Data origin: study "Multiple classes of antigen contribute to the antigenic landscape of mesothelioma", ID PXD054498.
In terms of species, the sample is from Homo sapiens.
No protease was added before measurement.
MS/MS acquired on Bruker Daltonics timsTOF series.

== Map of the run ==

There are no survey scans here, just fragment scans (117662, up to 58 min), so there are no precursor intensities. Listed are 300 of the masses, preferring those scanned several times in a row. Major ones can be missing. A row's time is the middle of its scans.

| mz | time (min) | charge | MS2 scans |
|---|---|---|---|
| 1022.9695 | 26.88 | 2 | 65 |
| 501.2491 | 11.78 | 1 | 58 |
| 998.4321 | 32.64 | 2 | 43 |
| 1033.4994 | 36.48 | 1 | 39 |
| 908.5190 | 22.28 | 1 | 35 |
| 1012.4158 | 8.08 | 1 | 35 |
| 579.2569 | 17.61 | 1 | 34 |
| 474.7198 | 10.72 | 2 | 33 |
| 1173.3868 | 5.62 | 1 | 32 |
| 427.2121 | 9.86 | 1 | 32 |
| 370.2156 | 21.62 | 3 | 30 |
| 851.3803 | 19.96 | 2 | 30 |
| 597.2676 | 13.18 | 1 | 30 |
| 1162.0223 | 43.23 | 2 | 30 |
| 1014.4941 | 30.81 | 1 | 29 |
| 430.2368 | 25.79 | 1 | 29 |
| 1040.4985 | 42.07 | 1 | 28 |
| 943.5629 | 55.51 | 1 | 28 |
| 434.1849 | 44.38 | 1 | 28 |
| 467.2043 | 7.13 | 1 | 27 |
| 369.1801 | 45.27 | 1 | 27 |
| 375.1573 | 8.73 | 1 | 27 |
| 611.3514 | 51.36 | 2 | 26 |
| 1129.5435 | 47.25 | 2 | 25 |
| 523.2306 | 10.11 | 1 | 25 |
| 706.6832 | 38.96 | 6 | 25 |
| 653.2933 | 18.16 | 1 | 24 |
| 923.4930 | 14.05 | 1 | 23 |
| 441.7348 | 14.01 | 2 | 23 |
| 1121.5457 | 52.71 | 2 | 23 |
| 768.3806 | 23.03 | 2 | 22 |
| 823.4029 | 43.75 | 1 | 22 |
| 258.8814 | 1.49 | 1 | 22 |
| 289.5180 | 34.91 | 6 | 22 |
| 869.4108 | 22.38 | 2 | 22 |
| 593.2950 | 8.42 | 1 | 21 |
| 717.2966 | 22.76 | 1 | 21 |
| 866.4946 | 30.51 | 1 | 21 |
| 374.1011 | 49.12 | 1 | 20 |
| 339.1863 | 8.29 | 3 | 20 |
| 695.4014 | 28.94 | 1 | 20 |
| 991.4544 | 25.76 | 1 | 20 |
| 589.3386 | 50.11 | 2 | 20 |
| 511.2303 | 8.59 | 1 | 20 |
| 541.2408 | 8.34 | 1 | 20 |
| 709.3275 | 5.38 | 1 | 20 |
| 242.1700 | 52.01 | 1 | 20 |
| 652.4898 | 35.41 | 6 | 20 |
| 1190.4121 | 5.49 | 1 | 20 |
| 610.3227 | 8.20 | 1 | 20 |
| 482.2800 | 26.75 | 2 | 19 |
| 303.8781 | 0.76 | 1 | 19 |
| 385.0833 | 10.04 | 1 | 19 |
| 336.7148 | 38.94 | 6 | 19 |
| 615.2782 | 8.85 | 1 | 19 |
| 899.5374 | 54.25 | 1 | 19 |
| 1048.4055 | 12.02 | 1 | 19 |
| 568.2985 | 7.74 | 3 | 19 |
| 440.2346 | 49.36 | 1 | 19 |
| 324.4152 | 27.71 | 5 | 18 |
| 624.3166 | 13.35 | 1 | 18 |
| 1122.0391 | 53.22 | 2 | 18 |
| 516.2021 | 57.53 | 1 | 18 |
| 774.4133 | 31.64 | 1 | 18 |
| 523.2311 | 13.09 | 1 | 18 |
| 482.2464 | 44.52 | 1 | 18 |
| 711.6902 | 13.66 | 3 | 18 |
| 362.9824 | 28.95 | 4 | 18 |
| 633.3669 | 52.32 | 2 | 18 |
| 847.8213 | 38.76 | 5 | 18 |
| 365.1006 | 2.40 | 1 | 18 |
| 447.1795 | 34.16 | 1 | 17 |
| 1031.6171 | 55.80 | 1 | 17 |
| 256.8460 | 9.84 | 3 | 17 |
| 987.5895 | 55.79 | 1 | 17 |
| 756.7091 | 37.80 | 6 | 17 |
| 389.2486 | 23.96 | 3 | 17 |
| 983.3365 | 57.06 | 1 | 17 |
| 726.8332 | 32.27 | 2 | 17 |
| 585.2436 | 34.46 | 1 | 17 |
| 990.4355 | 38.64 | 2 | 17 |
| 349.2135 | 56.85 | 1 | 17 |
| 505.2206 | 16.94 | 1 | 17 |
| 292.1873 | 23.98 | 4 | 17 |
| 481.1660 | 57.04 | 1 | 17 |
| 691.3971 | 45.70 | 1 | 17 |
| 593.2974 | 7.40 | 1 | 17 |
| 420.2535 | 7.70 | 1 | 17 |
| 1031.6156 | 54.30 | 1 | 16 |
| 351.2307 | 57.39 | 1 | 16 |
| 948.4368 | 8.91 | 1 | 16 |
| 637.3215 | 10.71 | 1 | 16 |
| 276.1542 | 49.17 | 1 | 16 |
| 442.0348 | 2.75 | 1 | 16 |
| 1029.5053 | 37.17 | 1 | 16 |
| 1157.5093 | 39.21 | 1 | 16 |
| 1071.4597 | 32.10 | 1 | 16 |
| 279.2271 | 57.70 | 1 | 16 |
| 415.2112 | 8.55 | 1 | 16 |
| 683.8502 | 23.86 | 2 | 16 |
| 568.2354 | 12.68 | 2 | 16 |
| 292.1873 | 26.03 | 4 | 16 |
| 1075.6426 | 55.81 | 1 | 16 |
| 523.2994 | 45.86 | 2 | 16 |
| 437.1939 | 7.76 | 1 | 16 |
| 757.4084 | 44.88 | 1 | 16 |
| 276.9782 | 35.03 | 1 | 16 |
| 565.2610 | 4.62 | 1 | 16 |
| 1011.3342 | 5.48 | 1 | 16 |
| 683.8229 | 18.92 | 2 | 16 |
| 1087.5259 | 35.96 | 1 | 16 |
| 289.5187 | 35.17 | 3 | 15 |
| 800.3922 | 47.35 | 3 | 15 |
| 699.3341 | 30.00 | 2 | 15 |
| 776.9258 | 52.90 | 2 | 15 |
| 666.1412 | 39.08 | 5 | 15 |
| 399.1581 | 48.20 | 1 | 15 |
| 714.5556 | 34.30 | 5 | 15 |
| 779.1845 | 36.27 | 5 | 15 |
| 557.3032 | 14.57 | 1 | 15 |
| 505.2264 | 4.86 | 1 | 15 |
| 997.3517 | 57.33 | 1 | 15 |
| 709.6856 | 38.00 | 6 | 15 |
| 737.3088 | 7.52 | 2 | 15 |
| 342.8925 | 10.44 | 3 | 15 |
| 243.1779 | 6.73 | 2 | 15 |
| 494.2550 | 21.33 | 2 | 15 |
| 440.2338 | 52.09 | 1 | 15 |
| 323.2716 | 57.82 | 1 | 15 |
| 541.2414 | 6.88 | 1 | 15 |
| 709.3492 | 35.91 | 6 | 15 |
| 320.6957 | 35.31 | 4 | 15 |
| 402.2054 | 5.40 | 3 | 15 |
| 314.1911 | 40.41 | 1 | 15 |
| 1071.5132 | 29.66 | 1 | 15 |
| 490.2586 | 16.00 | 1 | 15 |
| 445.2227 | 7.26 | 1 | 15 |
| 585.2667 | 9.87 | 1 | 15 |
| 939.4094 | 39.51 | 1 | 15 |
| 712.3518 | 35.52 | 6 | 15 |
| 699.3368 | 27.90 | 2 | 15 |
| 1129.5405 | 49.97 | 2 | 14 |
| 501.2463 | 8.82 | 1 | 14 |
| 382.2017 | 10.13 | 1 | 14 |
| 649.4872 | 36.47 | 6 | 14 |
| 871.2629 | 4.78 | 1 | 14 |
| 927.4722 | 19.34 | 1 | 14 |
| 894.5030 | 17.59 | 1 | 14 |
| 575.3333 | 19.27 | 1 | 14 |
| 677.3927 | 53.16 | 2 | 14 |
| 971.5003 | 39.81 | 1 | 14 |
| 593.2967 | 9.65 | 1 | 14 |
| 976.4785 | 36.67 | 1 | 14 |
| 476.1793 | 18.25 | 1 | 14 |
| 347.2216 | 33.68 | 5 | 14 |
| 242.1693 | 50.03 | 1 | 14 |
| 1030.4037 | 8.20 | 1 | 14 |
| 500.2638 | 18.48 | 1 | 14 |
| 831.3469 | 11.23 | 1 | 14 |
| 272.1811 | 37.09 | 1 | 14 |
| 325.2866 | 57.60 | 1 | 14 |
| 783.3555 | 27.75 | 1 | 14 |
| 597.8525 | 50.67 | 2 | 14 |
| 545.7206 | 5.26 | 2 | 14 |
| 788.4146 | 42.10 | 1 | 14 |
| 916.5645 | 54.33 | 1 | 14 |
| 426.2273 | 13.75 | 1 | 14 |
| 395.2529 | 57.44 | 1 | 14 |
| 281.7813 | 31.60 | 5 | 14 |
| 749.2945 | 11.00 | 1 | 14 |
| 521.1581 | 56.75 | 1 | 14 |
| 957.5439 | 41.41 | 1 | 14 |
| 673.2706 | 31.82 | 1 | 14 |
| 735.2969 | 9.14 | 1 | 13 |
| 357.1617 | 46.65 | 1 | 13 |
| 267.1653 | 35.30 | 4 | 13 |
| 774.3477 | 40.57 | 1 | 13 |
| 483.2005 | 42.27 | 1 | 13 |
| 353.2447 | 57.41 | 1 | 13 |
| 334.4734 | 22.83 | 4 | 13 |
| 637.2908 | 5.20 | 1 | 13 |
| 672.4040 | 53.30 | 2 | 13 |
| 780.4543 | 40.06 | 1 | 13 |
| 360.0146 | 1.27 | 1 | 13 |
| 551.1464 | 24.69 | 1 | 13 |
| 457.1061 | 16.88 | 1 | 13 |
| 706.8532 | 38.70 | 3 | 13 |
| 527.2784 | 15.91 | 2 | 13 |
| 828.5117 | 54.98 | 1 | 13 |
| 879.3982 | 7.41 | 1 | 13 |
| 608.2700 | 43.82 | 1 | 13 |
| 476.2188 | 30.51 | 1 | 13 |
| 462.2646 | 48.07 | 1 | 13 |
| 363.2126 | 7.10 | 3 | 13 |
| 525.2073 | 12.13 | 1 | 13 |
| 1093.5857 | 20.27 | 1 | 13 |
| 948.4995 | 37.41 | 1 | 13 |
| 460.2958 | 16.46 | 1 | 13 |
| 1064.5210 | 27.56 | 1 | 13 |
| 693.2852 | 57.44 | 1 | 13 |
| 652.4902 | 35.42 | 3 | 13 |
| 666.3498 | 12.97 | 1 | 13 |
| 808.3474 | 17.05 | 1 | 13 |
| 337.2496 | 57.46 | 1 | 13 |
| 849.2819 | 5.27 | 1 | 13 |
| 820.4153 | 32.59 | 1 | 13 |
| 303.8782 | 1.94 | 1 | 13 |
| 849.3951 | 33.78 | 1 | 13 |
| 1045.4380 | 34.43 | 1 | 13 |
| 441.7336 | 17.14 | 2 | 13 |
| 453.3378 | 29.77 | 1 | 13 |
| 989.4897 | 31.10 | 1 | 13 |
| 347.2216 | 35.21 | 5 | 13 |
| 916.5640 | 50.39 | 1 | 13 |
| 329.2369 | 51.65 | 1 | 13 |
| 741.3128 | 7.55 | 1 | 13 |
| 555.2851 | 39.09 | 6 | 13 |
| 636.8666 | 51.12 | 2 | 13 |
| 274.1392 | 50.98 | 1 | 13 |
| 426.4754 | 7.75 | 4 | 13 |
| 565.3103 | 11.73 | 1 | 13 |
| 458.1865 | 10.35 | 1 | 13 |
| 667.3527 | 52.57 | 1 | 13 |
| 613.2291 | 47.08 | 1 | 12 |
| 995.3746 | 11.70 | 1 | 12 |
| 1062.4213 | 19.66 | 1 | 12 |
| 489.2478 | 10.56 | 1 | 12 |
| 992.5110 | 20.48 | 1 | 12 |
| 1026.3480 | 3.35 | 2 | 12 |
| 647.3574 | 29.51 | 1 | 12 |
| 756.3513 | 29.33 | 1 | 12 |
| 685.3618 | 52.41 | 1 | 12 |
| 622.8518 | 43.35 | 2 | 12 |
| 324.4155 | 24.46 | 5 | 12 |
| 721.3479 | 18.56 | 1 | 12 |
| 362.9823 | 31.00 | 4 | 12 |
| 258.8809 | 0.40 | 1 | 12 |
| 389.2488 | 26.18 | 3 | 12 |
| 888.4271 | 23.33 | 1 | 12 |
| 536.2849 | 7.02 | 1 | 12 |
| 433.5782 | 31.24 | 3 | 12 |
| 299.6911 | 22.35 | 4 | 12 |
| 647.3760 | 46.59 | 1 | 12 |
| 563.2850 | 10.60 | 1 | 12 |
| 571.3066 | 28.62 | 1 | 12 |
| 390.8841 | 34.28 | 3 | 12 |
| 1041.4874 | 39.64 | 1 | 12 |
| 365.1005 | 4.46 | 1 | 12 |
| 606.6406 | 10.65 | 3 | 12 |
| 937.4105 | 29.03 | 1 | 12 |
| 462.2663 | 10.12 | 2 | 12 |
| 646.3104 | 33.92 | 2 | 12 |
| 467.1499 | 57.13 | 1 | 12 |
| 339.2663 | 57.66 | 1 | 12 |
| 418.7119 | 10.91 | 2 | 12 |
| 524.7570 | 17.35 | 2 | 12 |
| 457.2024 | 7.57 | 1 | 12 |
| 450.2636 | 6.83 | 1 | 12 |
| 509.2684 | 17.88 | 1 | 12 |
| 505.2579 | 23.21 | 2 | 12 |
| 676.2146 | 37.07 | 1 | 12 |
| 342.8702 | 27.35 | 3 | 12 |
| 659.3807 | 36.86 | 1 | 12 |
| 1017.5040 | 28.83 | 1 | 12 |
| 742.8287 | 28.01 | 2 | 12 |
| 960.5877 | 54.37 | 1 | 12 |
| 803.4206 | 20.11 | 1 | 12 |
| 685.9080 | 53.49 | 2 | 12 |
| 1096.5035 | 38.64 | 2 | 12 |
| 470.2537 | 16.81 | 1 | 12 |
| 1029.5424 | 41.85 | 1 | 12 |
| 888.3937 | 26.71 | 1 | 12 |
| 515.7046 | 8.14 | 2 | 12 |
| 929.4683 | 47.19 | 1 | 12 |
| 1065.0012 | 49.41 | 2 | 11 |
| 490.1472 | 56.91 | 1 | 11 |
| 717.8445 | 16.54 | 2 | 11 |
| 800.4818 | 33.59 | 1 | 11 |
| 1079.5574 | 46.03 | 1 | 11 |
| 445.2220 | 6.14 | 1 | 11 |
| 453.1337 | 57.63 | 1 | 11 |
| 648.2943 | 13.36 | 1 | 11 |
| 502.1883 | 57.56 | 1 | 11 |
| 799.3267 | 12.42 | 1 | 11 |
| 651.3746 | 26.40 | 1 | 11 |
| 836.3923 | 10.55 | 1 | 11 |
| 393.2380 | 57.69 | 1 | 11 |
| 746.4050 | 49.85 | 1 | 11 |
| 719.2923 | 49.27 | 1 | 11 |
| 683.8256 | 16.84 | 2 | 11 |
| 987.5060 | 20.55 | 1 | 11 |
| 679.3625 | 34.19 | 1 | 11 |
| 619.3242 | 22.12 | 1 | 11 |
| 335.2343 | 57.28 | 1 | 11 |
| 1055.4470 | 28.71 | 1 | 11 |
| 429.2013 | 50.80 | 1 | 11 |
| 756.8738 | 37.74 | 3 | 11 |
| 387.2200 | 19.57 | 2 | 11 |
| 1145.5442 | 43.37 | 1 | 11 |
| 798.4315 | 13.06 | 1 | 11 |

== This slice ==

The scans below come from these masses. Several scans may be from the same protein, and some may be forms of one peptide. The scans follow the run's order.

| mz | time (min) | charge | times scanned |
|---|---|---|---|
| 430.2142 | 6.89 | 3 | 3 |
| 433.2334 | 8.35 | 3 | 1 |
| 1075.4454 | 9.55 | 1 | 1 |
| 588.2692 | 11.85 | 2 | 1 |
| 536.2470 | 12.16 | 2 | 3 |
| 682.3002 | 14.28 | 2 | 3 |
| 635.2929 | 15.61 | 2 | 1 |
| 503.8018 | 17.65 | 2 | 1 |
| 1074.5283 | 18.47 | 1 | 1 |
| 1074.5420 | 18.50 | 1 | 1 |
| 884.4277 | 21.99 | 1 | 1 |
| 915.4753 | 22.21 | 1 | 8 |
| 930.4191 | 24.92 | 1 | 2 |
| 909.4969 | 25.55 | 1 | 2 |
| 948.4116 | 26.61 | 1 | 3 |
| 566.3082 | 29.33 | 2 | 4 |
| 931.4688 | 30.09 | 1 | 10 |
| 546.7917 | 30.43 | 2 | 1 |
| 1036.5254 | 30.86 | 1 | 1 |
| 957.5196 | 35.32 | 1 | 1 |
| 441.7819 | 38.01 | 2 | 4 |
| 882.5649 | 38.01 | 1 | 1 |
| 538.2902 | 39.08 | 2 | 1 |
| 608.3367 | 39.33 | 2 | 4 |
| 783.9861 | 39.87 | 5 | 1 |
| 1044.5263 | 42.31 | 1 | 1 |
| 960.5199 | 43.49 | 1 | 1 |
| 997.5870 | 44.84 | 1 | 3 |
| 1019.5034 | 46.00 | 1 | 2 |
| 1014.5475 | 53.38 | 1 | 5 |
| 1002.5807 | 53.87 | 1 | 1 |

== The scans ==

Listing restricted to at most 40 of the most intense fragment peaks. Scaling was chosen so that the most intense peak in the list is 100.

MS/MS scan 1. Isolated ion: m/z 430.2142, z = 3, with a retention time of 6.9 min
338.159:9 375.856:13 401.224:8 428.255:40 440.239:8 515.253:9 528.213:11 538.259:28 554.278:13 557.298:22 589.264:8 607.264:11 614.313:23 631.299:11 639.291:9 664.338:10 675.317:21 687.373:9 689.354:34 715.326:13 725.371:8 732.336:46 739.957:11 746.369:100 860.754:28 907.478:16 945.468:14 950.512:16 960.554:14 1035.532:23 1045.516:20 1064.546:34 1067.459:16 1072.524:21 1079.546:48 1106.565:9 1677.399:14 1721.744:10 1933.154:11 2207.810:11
Fragment ions: {"y4": 538.26, "y5 +H": 675.32, "y5 2+": 338.16, "y6 +G": 732.34, "b4": 428.26, "b5 +E": 557.30, "b6 +G": 614.31, "b8 +HR": 907.48, "b10 2+ +AE": 554.28, "y6-NH3": 715.33}
Top hit: RTLGEGHRAEY
Posterior probability: 99%

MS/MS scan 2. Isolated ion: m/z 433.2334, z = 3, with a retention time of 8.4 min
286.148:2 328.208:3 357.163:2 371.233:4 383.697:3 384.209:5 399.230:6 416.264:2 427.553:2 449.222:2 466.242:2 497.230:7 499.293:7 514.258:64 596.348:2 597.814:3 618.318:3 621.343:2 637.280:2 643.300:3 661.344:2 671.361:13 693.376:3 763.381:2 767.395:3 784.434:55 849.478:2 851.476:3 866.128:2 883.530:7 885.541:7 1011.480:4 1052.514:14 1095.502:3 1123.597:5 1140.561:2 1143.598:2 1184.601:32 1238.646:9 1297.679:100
Fragment ions: {"y4": 499.29, "y6 +ER": 784.43, "b2 +RE": 286.15, "b3 +I": 399.23, "b4 +D": 514.26, "b5 +E": 643.30, "y6-NH3 2+": 384.21, "b4-NH3": 497.23, "b8-NH3": 1052.51, "a3": 371.23, "parent-NH3 3+": 427.55, "parent": 1297.68}
Top hit: REIDERNRPL
Posterior probability: 95%

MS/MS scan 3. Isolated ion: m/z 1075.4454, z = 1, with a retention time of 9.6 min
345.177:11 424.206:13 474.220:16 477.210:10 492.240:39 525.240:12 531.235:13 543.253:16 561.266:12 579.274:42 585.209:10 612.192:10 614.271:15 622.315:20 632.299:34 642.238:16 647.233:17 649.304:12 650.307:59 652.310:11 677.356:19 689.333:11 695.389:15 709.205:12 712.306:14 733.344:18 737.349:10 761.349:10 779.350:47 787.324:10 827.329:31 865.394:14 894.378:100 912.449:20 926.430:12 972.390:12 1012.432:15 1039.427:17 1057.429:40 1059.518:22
Fragment ions: {"y6": 712.31, "y7 +D": 827.33, "b4": 492.24, "b5 +S": 579.27, "b6 +A": 650.31, "b7 +E": 779.35, "b8 +D": 894.38, "b5-H2O": 561.27, "b6-H2O": 632.30, "a6": 622.32, "parent-H2O": 1057.43, "int(TDK)": 345.18}
Top hit: FTDKSAEDY
Posterior probability: 99%

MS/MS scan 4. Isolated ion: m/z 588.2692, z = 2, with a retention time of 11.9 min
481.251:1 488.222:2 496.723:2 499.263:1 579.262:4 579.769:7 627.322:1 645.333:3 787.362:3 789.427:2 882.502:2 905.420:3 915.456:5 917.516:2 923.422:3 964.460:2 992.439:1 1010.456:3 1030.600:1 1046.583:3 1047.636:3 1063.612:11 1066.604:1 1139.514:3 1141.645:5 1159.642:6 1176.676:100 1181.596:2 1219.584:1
Fragment ions: {"y6": 787.36, "y7 +K": 915.46, "b5": 645.33, "b7 +YD": 923.42, "b8 +S": 1010.46, "b4-H2O": 499.26, "b5-H2O": 627.32, "b7-H2O": 905.42, "b8-H2O": 992.44, "b8-H2O 2+": 496.72, "parent-H2O 2+": 579.26, "parent-NH3 2+": 579.77}
Top hit: EMKKQYDSF
Posterior probability: 99%

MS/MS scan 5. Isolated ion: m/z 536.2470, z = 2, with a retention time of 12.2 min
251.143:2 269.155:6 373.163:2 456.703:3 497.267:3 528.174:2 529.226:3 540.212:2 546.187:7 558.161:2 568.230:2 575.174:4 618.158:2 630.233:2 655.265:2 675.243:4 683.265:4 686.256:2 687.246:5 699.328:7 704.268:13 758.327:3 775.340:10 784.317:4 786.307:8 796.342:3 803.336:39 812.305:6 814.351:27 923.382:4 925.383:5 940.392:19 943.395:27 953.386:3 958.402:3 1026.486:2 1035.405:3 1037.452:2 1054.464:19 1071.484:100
Fragment ions: {"y2 +HL": 269.16, "y4 +EV": 497.27, "y6 +SD": 699.33, "y7 +D": 814.35, "y8 +E": 943.40, "b6": 704.27, "b7 +V": 803.34, "b8 +H": 940.39, "y7-H2O": 796.34, "y8-H2O": 925.38, "b6-H2O": 686.26, "b6-NH3": 687.25, "b7-NH3": 786.31, "a7": 775.34, "parent": 1071.48}
Top hit: KEDSDEVHL
Posterior probability: 99%

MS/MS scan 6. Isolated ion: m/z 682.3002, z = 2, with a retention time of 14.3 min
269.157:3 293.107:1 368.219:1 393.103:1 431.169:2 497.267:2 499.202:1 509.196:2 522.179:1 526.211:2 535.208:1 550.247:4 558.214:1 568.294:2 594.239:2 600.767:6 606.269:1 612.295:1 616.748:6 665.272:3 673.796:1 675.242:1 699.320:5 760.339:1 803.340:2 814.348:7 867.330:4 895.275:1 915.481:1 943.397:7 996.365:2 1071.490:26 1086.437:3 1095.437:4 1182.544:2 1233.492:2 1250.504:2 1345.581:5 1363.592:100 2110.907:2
Compared with scan 5, the neutral mass is about 292.11 Da heavier. The peaks in common include that scan's y2, y4, y6, y7 and y8. Moved by the same mass: scan 5's b6 to 996.37 (b8 here), b7 to 1095.44 (b9 here).
Fragment ions: {"y2 +HL": 269.16, "y3 +V": 368.22, "y4 +E": 497.27, "y5 +D": 612.30, "y6 +S": 699.32, "y7 +D": 814.35, "y8 +E": 943.40, "y9 +K": 1071.49, "y10 2+ +E": 600.77, "b2 +YE": 293.11, "b4 +KE": 550.25, "b5 +D": 665.27, "b7 +SD": 867.33, "b8 +E": 996.37, "b9 +V": 1095.44, "b10 2+ +H": 616.75, "y10-H2O": 1182.54, "parent-NH3 2+": 673.80, "parent": 1363.59, "int(SDEV)": 431.17}
Top hit: YEKEDSDEVHL
Posterior probability: 99%

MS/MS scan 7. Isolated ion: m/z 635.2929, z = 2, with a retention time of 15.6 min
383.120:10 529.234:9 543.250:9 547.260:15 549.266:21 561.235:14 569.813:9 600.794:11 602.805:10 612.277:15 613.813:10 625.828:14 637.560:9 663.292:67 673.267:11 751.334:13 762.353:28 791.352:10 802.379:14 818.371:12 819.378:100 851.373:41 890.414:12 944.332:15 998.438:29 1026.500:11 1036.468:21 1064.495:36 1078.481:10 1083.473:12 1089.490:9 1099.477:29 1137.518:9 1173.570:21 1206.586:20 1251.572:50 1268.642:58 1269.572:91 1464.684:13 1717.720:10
Fragment ions: none
Top hit: unknown

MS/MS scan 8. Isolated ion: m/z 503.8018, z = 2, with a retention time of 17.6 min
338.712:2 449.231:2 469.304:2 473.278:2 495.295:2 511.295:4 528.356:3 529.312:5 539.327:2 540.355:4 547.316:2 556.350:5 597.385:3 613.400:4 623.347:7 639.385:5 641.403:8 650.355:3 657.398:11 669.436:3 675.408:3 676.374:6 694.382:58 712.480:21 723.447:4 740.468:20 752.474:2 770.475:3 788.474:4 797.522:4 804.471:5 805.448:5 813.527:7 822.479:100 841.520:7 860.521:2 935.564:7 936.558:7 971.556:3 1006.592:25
Fragment ions: {"y5": 623.35, "y6 +A": 694.38, "y7 +K": 822.48, "y8 +L": 935.56, "b5": 540.36, "b6 +T": 641.40, "b7 +V": 740.47, "b8 +T": 841.52, "y4-H2O": 449.23, "y6-H2O": 676.37, "y7-H2O": 804.47, "y7-NH3": 805.45, "b7-NH3": 723.45, "a7": 712.48, "a8": 813.53, "parent-NH3 2+": 495.30, "parent": 1006.59, "y8 isotope": 936.56}
Top hit: ALKARTVTF
Posterior probability: 99%

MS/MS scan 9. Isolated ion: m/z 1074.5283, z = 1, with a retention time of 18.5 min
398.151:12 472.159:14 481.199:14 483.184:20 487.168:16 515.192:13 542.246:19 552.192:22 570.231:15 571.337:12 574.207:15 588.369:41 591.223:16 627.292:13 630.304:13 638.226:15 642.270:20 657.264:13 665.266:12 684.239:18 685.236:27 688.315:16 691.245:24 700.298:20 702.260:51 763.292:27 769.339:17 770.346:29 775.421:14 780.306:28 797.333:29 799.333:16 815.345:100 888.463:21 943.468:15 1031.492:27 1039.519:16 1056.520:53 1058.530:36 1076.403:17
Fragment ions: {"y5": 588.37, "y8 +NAD": 888.46, "b5": 487.17, "b6 +S": 574.21, "b7 +Q": 702.26, "b8 +I": 815.35, "b9 +K": 943.47, "y5-NH3": 571.34, "b7-H2O": 684.24, "b7-NH3": 685.24, "b8-H2O": 797.33, "parent-H2O": 1056.52}
Top hit: GENADSQIKL
Posterior probability: 99%

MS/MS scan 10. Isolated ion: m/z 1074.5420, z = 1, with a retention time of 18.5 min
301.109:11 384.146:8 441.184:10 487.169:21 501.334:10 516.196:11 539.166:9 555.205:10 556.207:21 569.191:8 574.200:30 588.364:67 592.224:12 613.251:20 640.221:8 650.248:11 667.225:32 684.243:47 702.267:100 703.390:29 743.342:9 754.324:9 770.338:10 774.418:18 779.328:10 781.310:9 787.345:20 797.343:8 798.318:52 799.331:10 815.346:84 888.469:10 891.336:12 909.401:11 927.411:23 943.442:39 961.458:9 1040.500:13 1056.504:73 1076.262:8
Same precursor as scan 9 and at about the same time. Recurring here: scan 9's b5, b6, b7, b8, y5 and y8.
Fragment ions: {"y4": 501.33, "y5 +S": 588.36, "y6 +D": 703.39, "y7 +A": 774.42, "y8 +N": 888.47, "b3 +GEN": 301.11, "b5 +AD": 487.17, "b6 +S": 574.20, "b7 +Q": 702.27, "b8 +I": 815.35, "b9 +K": 943.44, "b6-H2O": 556.21, "b7-H2O": 684.24, "b8-H2O": 797.34, "b8-NH3": 798.32, "a8": 787.35, "parent-H2O": 1056.50, "b8-NH3 isotope": 799.33}
Top hit: GENADSQIKL
Posterior probability: 99%

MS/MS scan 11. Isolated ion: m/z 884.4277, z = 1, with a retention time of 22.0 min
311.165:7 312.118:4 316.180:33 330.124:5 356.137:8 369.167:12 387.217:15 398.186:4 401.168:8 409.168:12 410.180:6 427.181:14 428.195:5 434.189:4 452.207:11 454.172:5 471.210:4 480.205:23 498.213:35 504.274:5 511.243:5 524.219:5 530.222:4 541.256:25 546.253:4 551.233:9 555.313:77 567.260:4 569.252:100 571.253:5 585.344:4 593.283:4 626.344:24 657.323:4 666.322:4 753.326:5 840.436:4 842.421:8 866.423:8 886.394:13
Fragment ions: {"y3 +PSL": 316.18, "y4 +A": 387.22, "y6 +PA": 555.31, "y7 +A": 626.34, "b3 +EEA": 330.12, "b4 +P": 427.18, "b5 +A": 498.21, "b6 +A": 569.25, "b7 +P": 666.32, "b8 +S": 753.33, "b4-H2O": 409.17, "b5-H2O": 480.21, "b6-H2O": 551.23, "a6": 541.26, "parent-H2O": 866.42, "int(APAA)": 311.17, "int(EAPA)": 369.17}
Top hit: EEAPAAPSL
Posterior probability: 99%

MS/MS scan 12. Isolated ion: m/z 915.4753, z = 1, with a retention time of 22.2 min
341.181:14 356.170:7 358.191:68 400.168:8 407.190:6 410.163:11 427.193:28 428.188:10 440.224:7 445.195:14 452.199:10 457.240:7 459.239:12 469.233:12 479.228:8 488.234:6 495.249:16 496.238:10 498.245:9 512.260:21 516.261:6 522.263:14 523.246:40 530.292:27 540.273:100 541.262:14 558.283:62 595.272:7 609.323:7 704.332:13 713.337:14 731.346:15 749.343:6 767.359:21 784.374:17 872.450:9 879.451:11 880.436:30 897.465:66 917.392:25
Fragment ions: {"y3 +PEL": 358.19, "y4 +T": 459.24, "y5 +G": 516.26, "y7 +TN": 731.35, "b5": 457.24, "b6 +T": 558.28, "b8 +PE": 784.37, "y5-H2O": 498.25, "y7-H2O": 713.34, "b6-H2O": 540.27, "b6-NH3": 541.26, "b8-NH3": 767.36, "a6": 530.29, "parent-H2O": 897.47}
Top hit: IATNGTPEL
Posterior probability: 99%

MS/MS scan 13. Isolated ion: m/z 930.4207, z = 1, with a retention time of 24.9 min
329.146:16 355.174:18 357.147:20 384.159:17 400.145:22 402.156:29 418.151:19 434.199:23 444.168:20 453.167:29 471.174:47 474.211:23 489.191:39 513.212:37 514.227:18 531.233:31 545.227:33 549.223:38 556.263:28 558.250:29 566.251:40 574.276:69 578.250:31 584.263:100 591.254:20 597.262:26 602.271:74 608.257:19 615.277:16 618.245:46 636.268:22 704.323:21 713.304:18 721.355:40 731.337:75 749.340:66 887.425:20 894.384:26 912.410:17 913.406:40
Fragment ions: {"y2 +FY": 329.15, "y5 +TGA": 558.25, "y6 +G": 615.28, "b5": 474.21, "b6 +G": 531.23, "b7 +A": 602.27, "b8 +F": 749.34, "y6-H2O": 597.26, "b7-H2O": 584.26, "b8-H2O": 731.34, "a7": 574.28, "parent-H2O": 912.41}
Top hit: LSDGTGAFY
Posterior probability: 98%

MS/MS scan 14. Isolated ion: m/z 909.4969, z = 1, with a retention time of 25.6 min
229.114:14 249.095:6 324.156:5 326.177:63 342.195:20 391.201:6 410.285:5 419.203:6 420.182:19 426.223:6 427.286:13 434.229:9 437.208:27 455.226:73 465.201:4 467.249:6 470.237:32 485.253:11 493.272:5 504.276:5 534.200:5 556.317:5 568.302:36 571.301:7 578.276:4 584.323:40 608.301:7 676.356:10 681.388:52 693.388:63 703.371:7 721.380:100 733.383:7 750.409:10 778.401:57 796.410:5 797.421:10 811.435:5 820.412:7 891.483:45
Fragment ions: {"y3 +HGL": 326.18, "y4 +E": 455.23, "y5 +I": 568.30, "y6 +L": 681.39, "b2 +DI": 229.11, "b3 +L": 342.20, "b5 +IE": 584.32, "b6 +H": 721.38, "b7 +G": 778.40, "y4-H2O": 437.21, "b6-H2O": 703.37, "a6": 693.39, "a7": 750.41, "parent-H2O": 891.48, "int(LIEH)": 493.27}
Top hit: DILIEHGL
Posterior probability: 50%
Also possible: VEIIEHGL [40%]
The evidence is split between these peptides.

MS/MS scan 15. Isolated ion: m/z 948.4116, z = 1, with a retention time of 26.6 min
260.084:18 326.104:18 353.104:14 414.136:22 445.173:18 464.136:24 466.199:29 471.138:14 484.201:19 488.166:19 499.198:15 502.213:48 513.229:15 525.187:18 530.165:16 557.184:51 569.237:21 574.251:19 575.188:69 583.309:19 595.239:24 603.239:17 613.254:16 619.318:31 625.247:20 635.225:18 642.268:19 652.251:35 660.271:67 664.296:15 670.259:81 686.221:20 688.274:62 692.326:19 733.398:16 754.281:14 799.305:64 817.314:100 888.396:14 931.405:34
Fragment ions: {"b5": 488.17, "b6 +S": 575.19, "b7 +L": 688.27, "b8 +E": 817.31, "b6-H2O": 557.18, "b7-H2O": 670.26, "b8-H2O": 799.31, "parent-NH3": 931.41, "int(DGS)": 260.08}
Top hit: GEEDGSLEL
Posterior probability: 99%

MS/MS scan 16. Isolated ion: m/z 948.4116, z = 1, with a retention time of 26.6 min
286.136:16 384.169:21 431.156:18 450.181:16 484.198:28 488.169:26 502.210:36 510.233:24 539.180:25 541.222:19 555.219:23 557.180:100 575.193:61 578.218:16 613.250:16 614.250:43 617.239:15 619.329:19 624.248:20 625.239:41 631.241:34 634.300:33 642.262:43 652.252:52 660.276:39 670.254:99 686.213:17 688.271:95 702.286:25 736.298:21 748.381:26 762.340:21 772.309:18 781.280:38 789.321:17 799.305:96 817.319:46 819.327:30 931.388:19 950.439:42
Same precursor as scan 15 and at about the same time. Recurring here: scan 15's b5, b6, b7 and b8.
Fragment ions: {"y7": 762.34, "b4": 431.16, "b5 +G": 488.17, "b6 +S": 575.19, "b7 +L": 688.27, "b8 +E": 817.32, "b6-H2O": 557.18, "b7-H2O": 670.25, "b8-H2O": 799.31, "a7": 660.28, "a8": 789.32, "parent-NH3": 931.39}
Top hit: GEEDGSLEL
Posterior probability: 98%

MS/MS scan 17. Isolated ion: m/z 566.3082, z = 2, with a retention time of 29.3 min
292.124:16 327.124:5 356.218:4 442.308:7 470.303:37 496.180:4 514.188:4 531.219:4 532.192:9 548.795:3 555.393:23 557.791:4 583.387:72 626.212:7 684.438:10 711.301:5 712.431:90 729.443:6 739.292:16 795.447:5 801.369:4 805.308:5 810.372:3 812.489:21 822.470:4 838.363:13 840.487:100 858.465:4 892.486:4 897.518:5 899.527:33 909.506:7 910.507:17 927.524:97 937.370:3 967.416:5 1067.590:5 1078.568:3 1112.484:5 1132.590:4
Fragment ions: {"y2 +SW": 292.12, "b4": 470.30, "b5 +I": 583.39, "b6 +E": 712.43, "b7 +Q": 840.49, "b8 +S": 927.52, "y4-H2O": 531.22, "y4-NH3": 532.19, "b7-H2O": 822.47, "b8-H2O": 909.51, "b8-NH3": 910.51, "a4": 442.31, "a5": 555.39, "a6": 684.44, "a7": 812.49, "a8": 899.53, "parent-NH3 2+": 557.79, "int(IIE)": 356.22}
Top hit: RTVIIEQSW
Posterior probability: 99%

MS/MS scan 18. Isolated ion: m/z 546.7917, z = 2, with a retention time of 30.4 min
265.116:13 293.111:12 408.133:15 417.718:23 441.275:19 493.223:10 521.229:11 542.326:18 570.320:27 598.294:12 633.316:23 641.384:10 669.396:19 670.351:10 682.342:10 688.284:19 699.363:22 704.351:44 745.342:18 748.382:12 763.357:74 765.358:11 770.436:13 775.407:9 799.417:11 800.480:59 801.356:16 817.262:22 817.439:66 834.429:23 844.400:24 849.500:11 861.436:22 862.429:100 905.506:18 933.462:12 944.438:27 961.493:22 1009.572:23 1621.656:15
Fragment ions: {"y7": 800.48, "b2 +YE": 293.11, "b3 +D": 408.13, "b4 +I": 521.23, "b6 +KN": 763.36, "b7 +V": 862.43, "b8 +V": 961.49, "b6-H2O": 745.34, "b7-H2O": 844.40, "a2": 265.12, "a4": 493.22, "a7": 834.43, "int(KNVV)": 441.28}
Top hit: YEDIKNVVL
Posterior probability: 99%

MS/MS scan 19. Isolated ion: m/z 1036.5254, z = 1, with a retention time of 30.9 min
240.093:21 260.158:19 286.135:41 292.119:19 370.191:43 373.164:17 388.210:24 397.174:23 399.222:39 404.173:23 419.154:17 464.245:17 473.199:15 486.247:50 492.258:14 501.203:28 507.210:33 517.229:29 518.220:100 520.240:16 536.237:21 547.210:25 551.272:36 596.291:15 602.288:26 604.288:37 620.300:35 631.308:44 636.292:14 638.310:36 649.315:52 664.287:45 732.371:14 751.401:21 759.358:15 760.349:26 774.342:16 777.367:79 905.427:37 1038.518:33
Fragment ions: {"y2 +QL": 260.16, "y3 +Q": 388.21, "y4 +Y": 551.27, "y5 +S": 638.31, "y6 +I": 751.40, "b3 +GEV": 286.14, "b4 +I": 399.22, "b5 +S": 486.25, "b6 +Y": 649.32, "b7 +Q": 777.37, "b8 +Q": 905.43, "y5-H2O": 620.30, "b6-H2O": 631.31, "b7-H2O": 759.36, "b7-NH3": 760.35, "int(SYQQ)": 507.21}
Top hit: GEVISYQQL
Posterior probability: 99%

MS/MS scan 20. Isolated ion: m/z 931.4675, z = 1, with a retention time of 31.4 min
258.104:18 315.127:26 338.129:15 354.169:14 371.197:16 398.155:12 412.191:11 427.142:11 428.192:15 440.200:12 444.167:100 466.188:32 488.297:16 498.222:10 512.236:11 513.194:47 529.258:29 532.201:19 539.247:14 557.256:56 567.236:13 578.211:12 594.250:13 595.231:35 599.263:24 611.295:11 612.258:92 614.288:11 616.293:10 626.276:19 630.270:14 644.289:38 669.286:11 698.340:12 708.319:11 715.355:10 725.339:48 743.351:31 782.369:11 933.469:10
Fragment ions: {"y5": 488.30, "b3 +GEQ": 315.13, "b4 +E": 444.17, "b5 +I": 557.26, "b6 +S": 644.29, "b7 +V": 743.35, "b4-NH3": 427.14, "b5-H2O": 539.25, "b6-H2O": 626.28, "b7-H2O": 725.34, "b8-H2O": 782.37, "a5": 529.26, "a6": 616.29, "a7": 715.36, "int(EQ)": 258.10}
Top hit: GEQEISVGL
Posterior probability: 99%

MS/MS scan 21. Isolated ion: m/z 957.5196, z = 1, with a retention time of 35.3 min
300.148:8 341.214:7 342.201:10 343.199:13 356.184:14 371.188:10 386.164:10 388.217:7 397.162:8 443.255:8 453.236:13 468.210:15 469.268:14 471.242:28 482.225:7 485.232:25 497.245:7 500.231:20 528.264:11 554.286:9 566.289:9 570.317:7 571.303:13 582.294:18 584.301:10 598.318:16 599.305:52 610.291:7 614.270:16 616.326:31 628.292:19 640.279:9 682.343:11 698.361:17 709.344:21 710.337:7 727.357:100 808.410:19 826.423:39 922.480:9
Fragment ions: {"y6": 616.33, "b3 +VEL": 342.20, "b4 +E": 471.24, "b5 +G": 528.26, "b6 +A": 599.31, "b7 +Q": 727.36, "b8 +V": 826.42, "y3-H2O": 341.21, "y6-H2O": 598.32, "b4-H2O": 453.24, "b7-H2O": 709.34, "b7-NH3": 710.34, "b8-H2O": 808.41, "a6": 571.30, "int(LEG)": 300.15, "int(LEGA)": 371.19, "int(EGAQ)": 386.16}
Top hit: VELEGAQVL
Posterior probability: 99%

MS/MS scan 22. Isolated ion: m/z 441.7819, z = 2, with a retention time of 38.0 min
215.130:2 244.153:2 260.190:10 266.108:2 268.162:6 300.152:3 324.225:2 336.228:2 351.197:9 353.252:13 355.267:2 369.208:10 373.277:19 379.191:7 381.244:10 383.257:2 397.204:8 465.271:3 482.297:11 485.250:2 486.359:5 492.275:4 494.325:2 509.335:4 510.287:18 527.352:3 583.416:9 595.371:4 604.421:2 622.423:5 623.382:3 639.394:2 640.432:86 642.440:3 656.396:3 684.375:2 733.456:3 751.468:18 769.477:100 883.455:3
Fragment ions: {"y2 +KL": 260.19, "y3 +I": 373.28, "y4 +I": 486.36, "y5 +P": 583.42, "y6 +G": 640.43, "y7 +E": 769.48, "b3 +IEG": 300.15, "b4 +P": 397.20, "b5 +I": 510.29, "b7 +IK": 751.47, "y3-H2O": 355.27, "b4-H2O": 379.19, "b5-H2O": 492.28, "b7-H2O": 733.46, "a4": 369.21, "a5": 482.30, "int(GPI)": 268.16, "int(PII)": 324.23, "int(GPII)": 381.24}
Top hit: IEGPIIKL
Posterior probability: 95%

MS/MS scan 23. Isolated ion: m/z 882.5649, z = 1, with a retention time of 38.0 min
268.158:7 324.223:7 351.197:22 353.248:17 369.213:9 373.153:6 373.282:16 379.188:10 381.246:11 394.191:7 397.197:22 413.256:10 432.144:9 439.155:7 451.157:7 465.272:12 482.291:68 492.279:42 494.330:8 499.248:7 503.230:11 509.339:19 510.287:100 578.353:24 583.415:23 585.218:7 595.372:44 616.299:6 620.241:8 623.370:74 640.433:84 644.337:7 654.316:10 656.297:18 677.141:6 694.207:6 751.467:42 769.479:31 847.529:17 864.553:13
Same neutral mass as scan 22, in a different charge state and at about the same time. The peaks in common include scan 22's b5, b7, y3, y5, y6 and y7.
Fragment ions: {"y3 +IKL": 373.28, "y5 +PI": 583.42, "y6 +G": 640.43, "y7 +E": 769.48, "b5": 510.29, "b6 +I": 623.37, "b7 +K": 751.47, "b4-H2O": 379.19, "b5-H2O": 492.28, "a5": 482.29, "a6": 595.37, "parent-H2O": 864.55, "int(PII)": 324.22, "int(GPII)": 381.25}
Top hit: IEGPIIKL
Posterior probability: 95%

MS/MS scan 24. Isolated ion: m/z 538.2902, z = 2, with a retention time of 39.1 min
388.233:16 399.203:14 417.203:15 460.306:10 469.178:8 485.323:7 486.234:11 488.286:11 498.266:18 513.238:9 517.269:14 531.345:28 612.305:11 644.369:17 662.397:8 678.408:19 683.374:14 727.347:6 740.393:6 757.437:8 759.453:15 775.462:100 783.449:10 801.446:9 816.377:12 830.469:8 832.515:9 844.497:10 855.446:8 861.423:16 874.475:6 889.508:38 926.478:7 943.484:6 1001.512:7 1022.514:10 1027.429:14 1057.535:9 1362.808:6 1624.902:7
Fragment ions: {"y4": 460.31, "y5 +A": 531.35, "y6 +F": 678.41, "y7 +P": 775.46, "y7 2+": 388.23, "y8 +N": 889.51, "b8": 816.38, "y9-NH3": 1001.51, "int(PFAT)": 417.20, "int(PFATVK)": 644.37}
Top hit: GENPFATVKL
Posterior probability: 99%

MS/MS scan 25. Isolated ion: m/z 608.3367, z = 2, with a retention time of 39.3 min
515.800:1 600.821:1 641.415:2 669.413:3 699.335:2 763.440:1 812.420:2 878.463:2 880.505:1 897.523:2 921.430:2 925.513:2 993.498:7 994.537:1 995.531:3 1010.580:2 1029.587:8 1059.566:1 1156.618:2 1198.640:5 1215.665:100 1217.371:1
Fragment ions: {"y8": 1059.57, "b7": 897.52, "b5-NH3": 669.41, "b7-NH3": 880.51, "b8-NH3": 994.54, "parent": 1215.67}
Top hit: RIFRLPNNW
Posterior probability: 90%

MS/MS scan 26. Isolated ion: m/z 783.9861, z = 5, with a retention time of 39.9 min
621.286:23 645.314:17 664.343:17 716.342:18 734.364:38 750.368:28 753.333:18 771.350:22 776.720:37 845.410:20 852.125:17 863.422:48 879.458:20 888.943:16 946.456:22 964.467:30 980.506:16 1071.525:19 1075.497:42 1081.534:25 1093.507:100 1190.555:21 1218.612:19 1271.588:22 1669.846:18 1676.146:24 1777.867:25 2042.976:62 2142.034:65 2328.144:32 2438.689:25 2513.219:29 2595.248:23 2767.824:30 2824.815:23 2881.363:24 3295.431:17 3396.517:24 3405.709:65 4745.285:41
Fragment ions: none
Top hit: no confident match

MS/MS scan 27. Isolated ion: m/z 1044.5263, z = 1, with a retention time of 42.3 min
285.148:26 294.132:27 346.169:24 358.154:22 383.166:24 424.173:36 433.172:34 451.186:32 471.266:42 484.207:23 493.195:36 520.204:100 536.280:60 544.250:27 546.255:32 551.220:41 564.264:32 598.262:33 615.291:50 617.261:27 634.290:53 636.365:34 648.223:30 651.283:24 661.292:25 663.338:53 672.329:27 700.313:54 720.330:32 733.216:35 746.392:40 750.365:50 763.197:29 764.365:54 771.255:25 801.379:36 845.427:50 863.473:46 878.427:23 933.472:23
Fragment ions: {"b4": 451.19, "b5 +L": 564.26, "b6 +S": 651.28, "b7 +L": 764.37, "b8 +V": 863.47, "b4-H2O": 433.17, "b5-H2O": 546.26, "b7-H2O": 746.39, "b8-H2O": 845.43}
Top hit: YTEGLSLVY
Posterior probability: 99%

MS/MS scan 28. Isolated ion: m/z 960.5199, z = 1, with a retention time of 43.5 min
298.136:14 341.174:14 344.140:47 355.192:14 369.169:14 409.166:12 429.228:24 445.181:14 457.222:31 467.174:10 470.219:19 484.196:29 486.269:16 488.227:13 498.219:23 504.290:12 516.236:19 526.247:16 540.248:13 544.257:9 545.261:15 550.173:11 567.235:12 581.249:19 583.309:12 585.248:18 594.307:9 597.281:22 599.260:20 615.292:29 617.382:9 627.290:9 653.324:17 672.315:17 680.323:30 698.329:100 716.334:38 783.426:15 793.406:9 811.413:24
Fragment ions: {"y5": 504.29, "y6 +L": 617.38, "b3 +VED": 344.14, "b4 +L": 457.22, "b5 +S": 544.26, "b6 +A": 615.29, "b7 +T": 716.33, "b5-H2O": 526.25, "b6-H2O": 597.28, "b7-H2O": 698.33, "b8-H2O": 811.41, "a4": 429.23, "int(EDLS)": 445.18}
Top hit: VEDLSATLL
Posterior probability: 99%

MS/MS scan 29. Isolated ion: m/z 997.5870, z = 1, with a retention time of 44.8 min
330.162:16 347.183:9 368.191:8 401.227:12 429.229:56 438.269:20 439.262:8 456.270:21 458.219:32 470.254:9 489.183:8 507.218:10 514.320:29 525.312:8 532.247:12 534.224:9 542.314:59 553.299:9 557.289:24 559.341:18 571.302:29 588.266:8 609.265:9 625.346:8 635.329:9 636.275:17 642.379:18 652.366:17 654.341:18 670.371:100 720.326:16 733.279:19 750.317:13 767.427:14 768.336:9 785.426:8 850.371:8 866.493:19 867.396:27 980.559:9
Fragment ions: {"y4": 456.27, "y7 +TDI": 785.43, "b4": 429.23, "b5 +I": 542.31, "b6 +Q": 670.37, "b7 +P": 767.43, "b8 +V": 866.49, "y4-H2O": 438.27, "b6-H2O": 652.37, "a5": 514.32, "a6": 642.38, "parent-NH3": 980.56, "int(TDI)": 330.16, "int(TDIQ)": 458.22}
Top hit: LVTDIQPVL
Posterior probability: 99%

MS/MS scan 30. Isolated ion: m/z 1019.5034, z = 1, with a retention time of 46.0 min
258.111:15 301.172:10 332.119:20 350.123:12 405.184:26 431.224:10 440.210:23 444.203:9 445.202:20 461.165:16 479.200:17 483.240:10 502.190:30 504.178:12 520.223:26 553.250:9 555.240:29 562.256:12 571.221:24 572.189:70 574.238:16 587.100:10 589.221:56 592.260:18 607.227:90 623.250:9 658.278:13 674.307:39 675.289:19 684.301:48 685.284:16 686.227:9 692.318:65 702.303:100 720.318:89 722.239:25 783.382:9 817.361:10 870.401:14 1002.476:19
Fragment ions: {"b2 +QE": 258.11, "b3 +F": 405.18, "b4 +D": 520.22, "b5 +S": 607.23, "b6 +L": 720.32, "b7 +P": 817.36, "b4-H2O": 502.19, "b5-H2O": 589.22, "b6-H2O": 702.30, "b8-H2O": 870.40, "a6": 692.32, "parent-NH3": 1002.48}
Top hit: QEFDSLPAL
Posterior probability: 99%

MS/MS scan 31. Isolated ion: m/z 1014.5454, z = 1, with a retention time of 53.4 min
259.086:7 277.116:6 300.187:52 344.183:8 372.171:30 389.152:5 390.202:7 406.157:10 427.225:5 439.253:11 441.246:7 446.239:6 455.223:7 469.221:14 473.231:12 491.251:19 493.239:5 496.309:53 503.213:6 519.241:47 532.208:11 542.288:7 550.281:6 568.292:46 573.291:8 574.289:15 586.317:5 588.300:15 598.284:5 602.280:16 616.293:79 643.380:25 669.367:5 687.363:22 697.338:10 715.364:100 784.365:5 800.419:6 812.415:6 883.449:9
Fragment ions: {"y3 +PAL": 300.19, "y5 +PV": 496.31, "y6 +F": 643.38, "b3 +IEE": 372.17, "b4 +F": 519.24, "b5 +P": 616.29, "b6 +V": 715.36, "b7 +P": 812.42, "b8 +A": 883.45, "b5-H2O": 598.28, "b6-H2O": 697.34, "a3": 344.18, "a4": 491.25, "a5": 588.30, "a6": 687.36, "int(EE)": 259.09, "int(EF)": 277.12, "int(EEF)": 406.16, "int(FPVP)": 441.25, "int(EFPV)": 473.23, "int(EEFP)": 503.21}
Top hit: IEEFPVPAL
Posterior probability: 99%

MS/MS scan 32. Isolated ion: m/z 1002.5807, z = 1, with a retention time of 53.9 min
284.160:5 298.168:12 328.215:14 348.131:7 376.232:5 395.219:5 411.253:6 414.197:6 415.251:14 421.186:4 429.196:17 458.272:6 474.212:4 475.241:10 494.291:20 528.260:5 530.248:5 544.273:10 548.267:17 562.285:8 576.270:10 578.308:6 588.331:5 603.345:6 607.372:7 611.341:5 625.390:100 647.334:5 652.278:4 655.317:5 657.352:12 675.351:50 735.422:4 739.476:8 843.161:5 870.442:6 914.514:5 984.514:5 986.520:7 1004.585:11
Fragment ions: {"y3 +PVL": 328.22, "y4 +S": 415.25, "y6 +PL": 625.39, "b4": 475.24, "b5 +L": 588.33, "b6 +S": 675.35, "y6-H2O": 607.37, "b6-H2O": 657.35, "int(SPV)": 284.16, "int(PLS)": 298.17, "int(PLSP)": 395.22, "int(IPLS)": 411.25, "int(PLSPV)": 494.29}
Top hit: YTIPLSPVL
Posterior probability: 99%

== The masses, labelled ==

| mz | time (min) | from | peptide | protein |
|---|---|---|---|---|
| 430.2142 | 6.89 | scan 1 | RTLGEGHRAEY | SRGAP1 |
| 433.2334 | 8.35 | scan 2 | REIDERNRPL | SF3B1 |
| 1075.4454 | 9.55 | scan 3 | FTDKSAEDY | PAK1 |
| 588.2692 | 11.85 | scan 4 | EMKKQYDSF | TMED7 |
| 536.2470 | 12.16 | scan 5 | KEDSDEVHL | LSP1 |
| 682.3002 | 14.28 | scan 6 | YEKEDSDEVHL | LSP1 |
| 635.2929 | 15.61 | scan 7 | unassigned | - |
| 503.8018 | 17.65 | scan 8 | ALKARTVTF | CCR5 (or a close relative) |
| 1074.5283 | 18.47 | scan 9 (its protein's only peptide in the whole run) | GENADSQIKL | H1-0 (rests on one peptide) |
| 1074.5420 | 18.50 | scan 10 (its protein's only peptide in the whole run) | GENADSQIKL | H1-0 (rests on one peptide) |
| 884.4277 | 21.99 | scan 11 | EEAPAAPSL | MICALL1 |
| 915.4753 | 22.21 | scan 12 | IATNGTPEL | PAK1 (or a close relative) |
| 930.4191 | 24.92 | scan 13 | LSDGTGAFY | PDE4DIP |
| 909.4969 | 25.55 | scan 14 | DILIEHGL (uncertain) | - |
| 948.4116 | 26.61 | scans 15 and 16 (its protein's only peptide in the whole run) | GEEDGSLEL | TBC1D16 (rests on one peptide) |
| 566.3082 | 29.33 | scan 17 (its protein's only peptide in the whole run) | RTVIIEQSW | HSPD1 (rests on one peptide) |
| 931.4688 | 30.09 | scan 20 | GEQEISVGL | CCR5 |
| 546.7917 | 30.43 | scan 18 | YEDIKNVVL | CARNMT1 |
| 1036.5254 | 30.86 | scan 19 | GEVISYQQL | MGMT |
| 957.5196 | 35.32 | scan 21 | VELEGAQVL | PDE4DIP |
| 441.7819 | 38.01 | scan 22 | IEGPIIKL | SMCHD1 |
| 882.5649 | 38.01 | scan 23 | IEGPIIKL | SMCHD1 |
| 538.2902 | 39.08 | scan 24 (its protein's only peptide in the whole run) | GENPFATVKL | BAIAP2L1 (rests on one peptide) |
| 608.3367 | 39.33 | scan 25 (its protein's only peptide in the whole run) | RIFRLPNNW | SLA (rests on one peptide) |
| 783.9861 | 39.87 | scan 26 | unassigned | - |
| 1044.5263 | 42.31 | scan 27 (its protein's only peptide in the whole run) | YTEGLSLVY | METTL17 (rests on one peptide) |
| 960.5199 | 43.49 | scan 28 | VEDLSATLL | PDE4DIP |
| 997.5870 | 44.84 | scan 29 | LVTDIQPVL | SMCHD1 |
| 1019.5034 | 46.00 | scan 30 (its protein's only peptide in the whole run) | QEFDSLPAL | CRK (rests on one peptide) |
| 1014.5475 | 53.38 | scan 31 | IEEFPVPAL | MGMT |
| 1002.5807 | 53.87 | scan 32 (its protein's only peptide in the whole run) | YTIPLSPVL | DCP1A (rests on one peptide) |

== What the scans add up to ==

- Scans 3 and 12: 2 peptides of Serine/threonine-protein kinase PAK 1 (PAK1, Q13153). These scans cover residues 145-153 and 476-484 of its 545 residues. 1 of the peptides could also come from a close relative.
- Scans 5 and 6: 2 peptides of Lymphocyte-specific protein 1 (LSP1, P33241). These scans cover residues 125-135 of its 339 residues.
- Scans 8 and 20: 2 peptides of C-C chemokine receptor type 5 (CCR5, P51681). These scans cover residues 136-144 and 344-352 of its 352 residues. 1 of the peptides could also come from a close relative.
- Scans 13, 21 and 28: 3 peptides of Myomegalin (PDE4DIP, Q5VU43). These scans cover residues 594-602, 905-913 and 1420-1428 of its 2346 residues.
- Scans 19 and 31: 2 peptides of Methylated-DNA--protein-cysteine methyltransferase (MGMT, P16455). These scans cover residues 76-84 and 109-117 of its 207 residues.
- Scans 22, 23 and 29: 2 peptides of Structural maintenance of chromosomes flexible hinge domain-containing protein 1 (SMCHD1, A6NHR9). These scans cover residues 857-865 and 1352-1359 of its 2005 residues.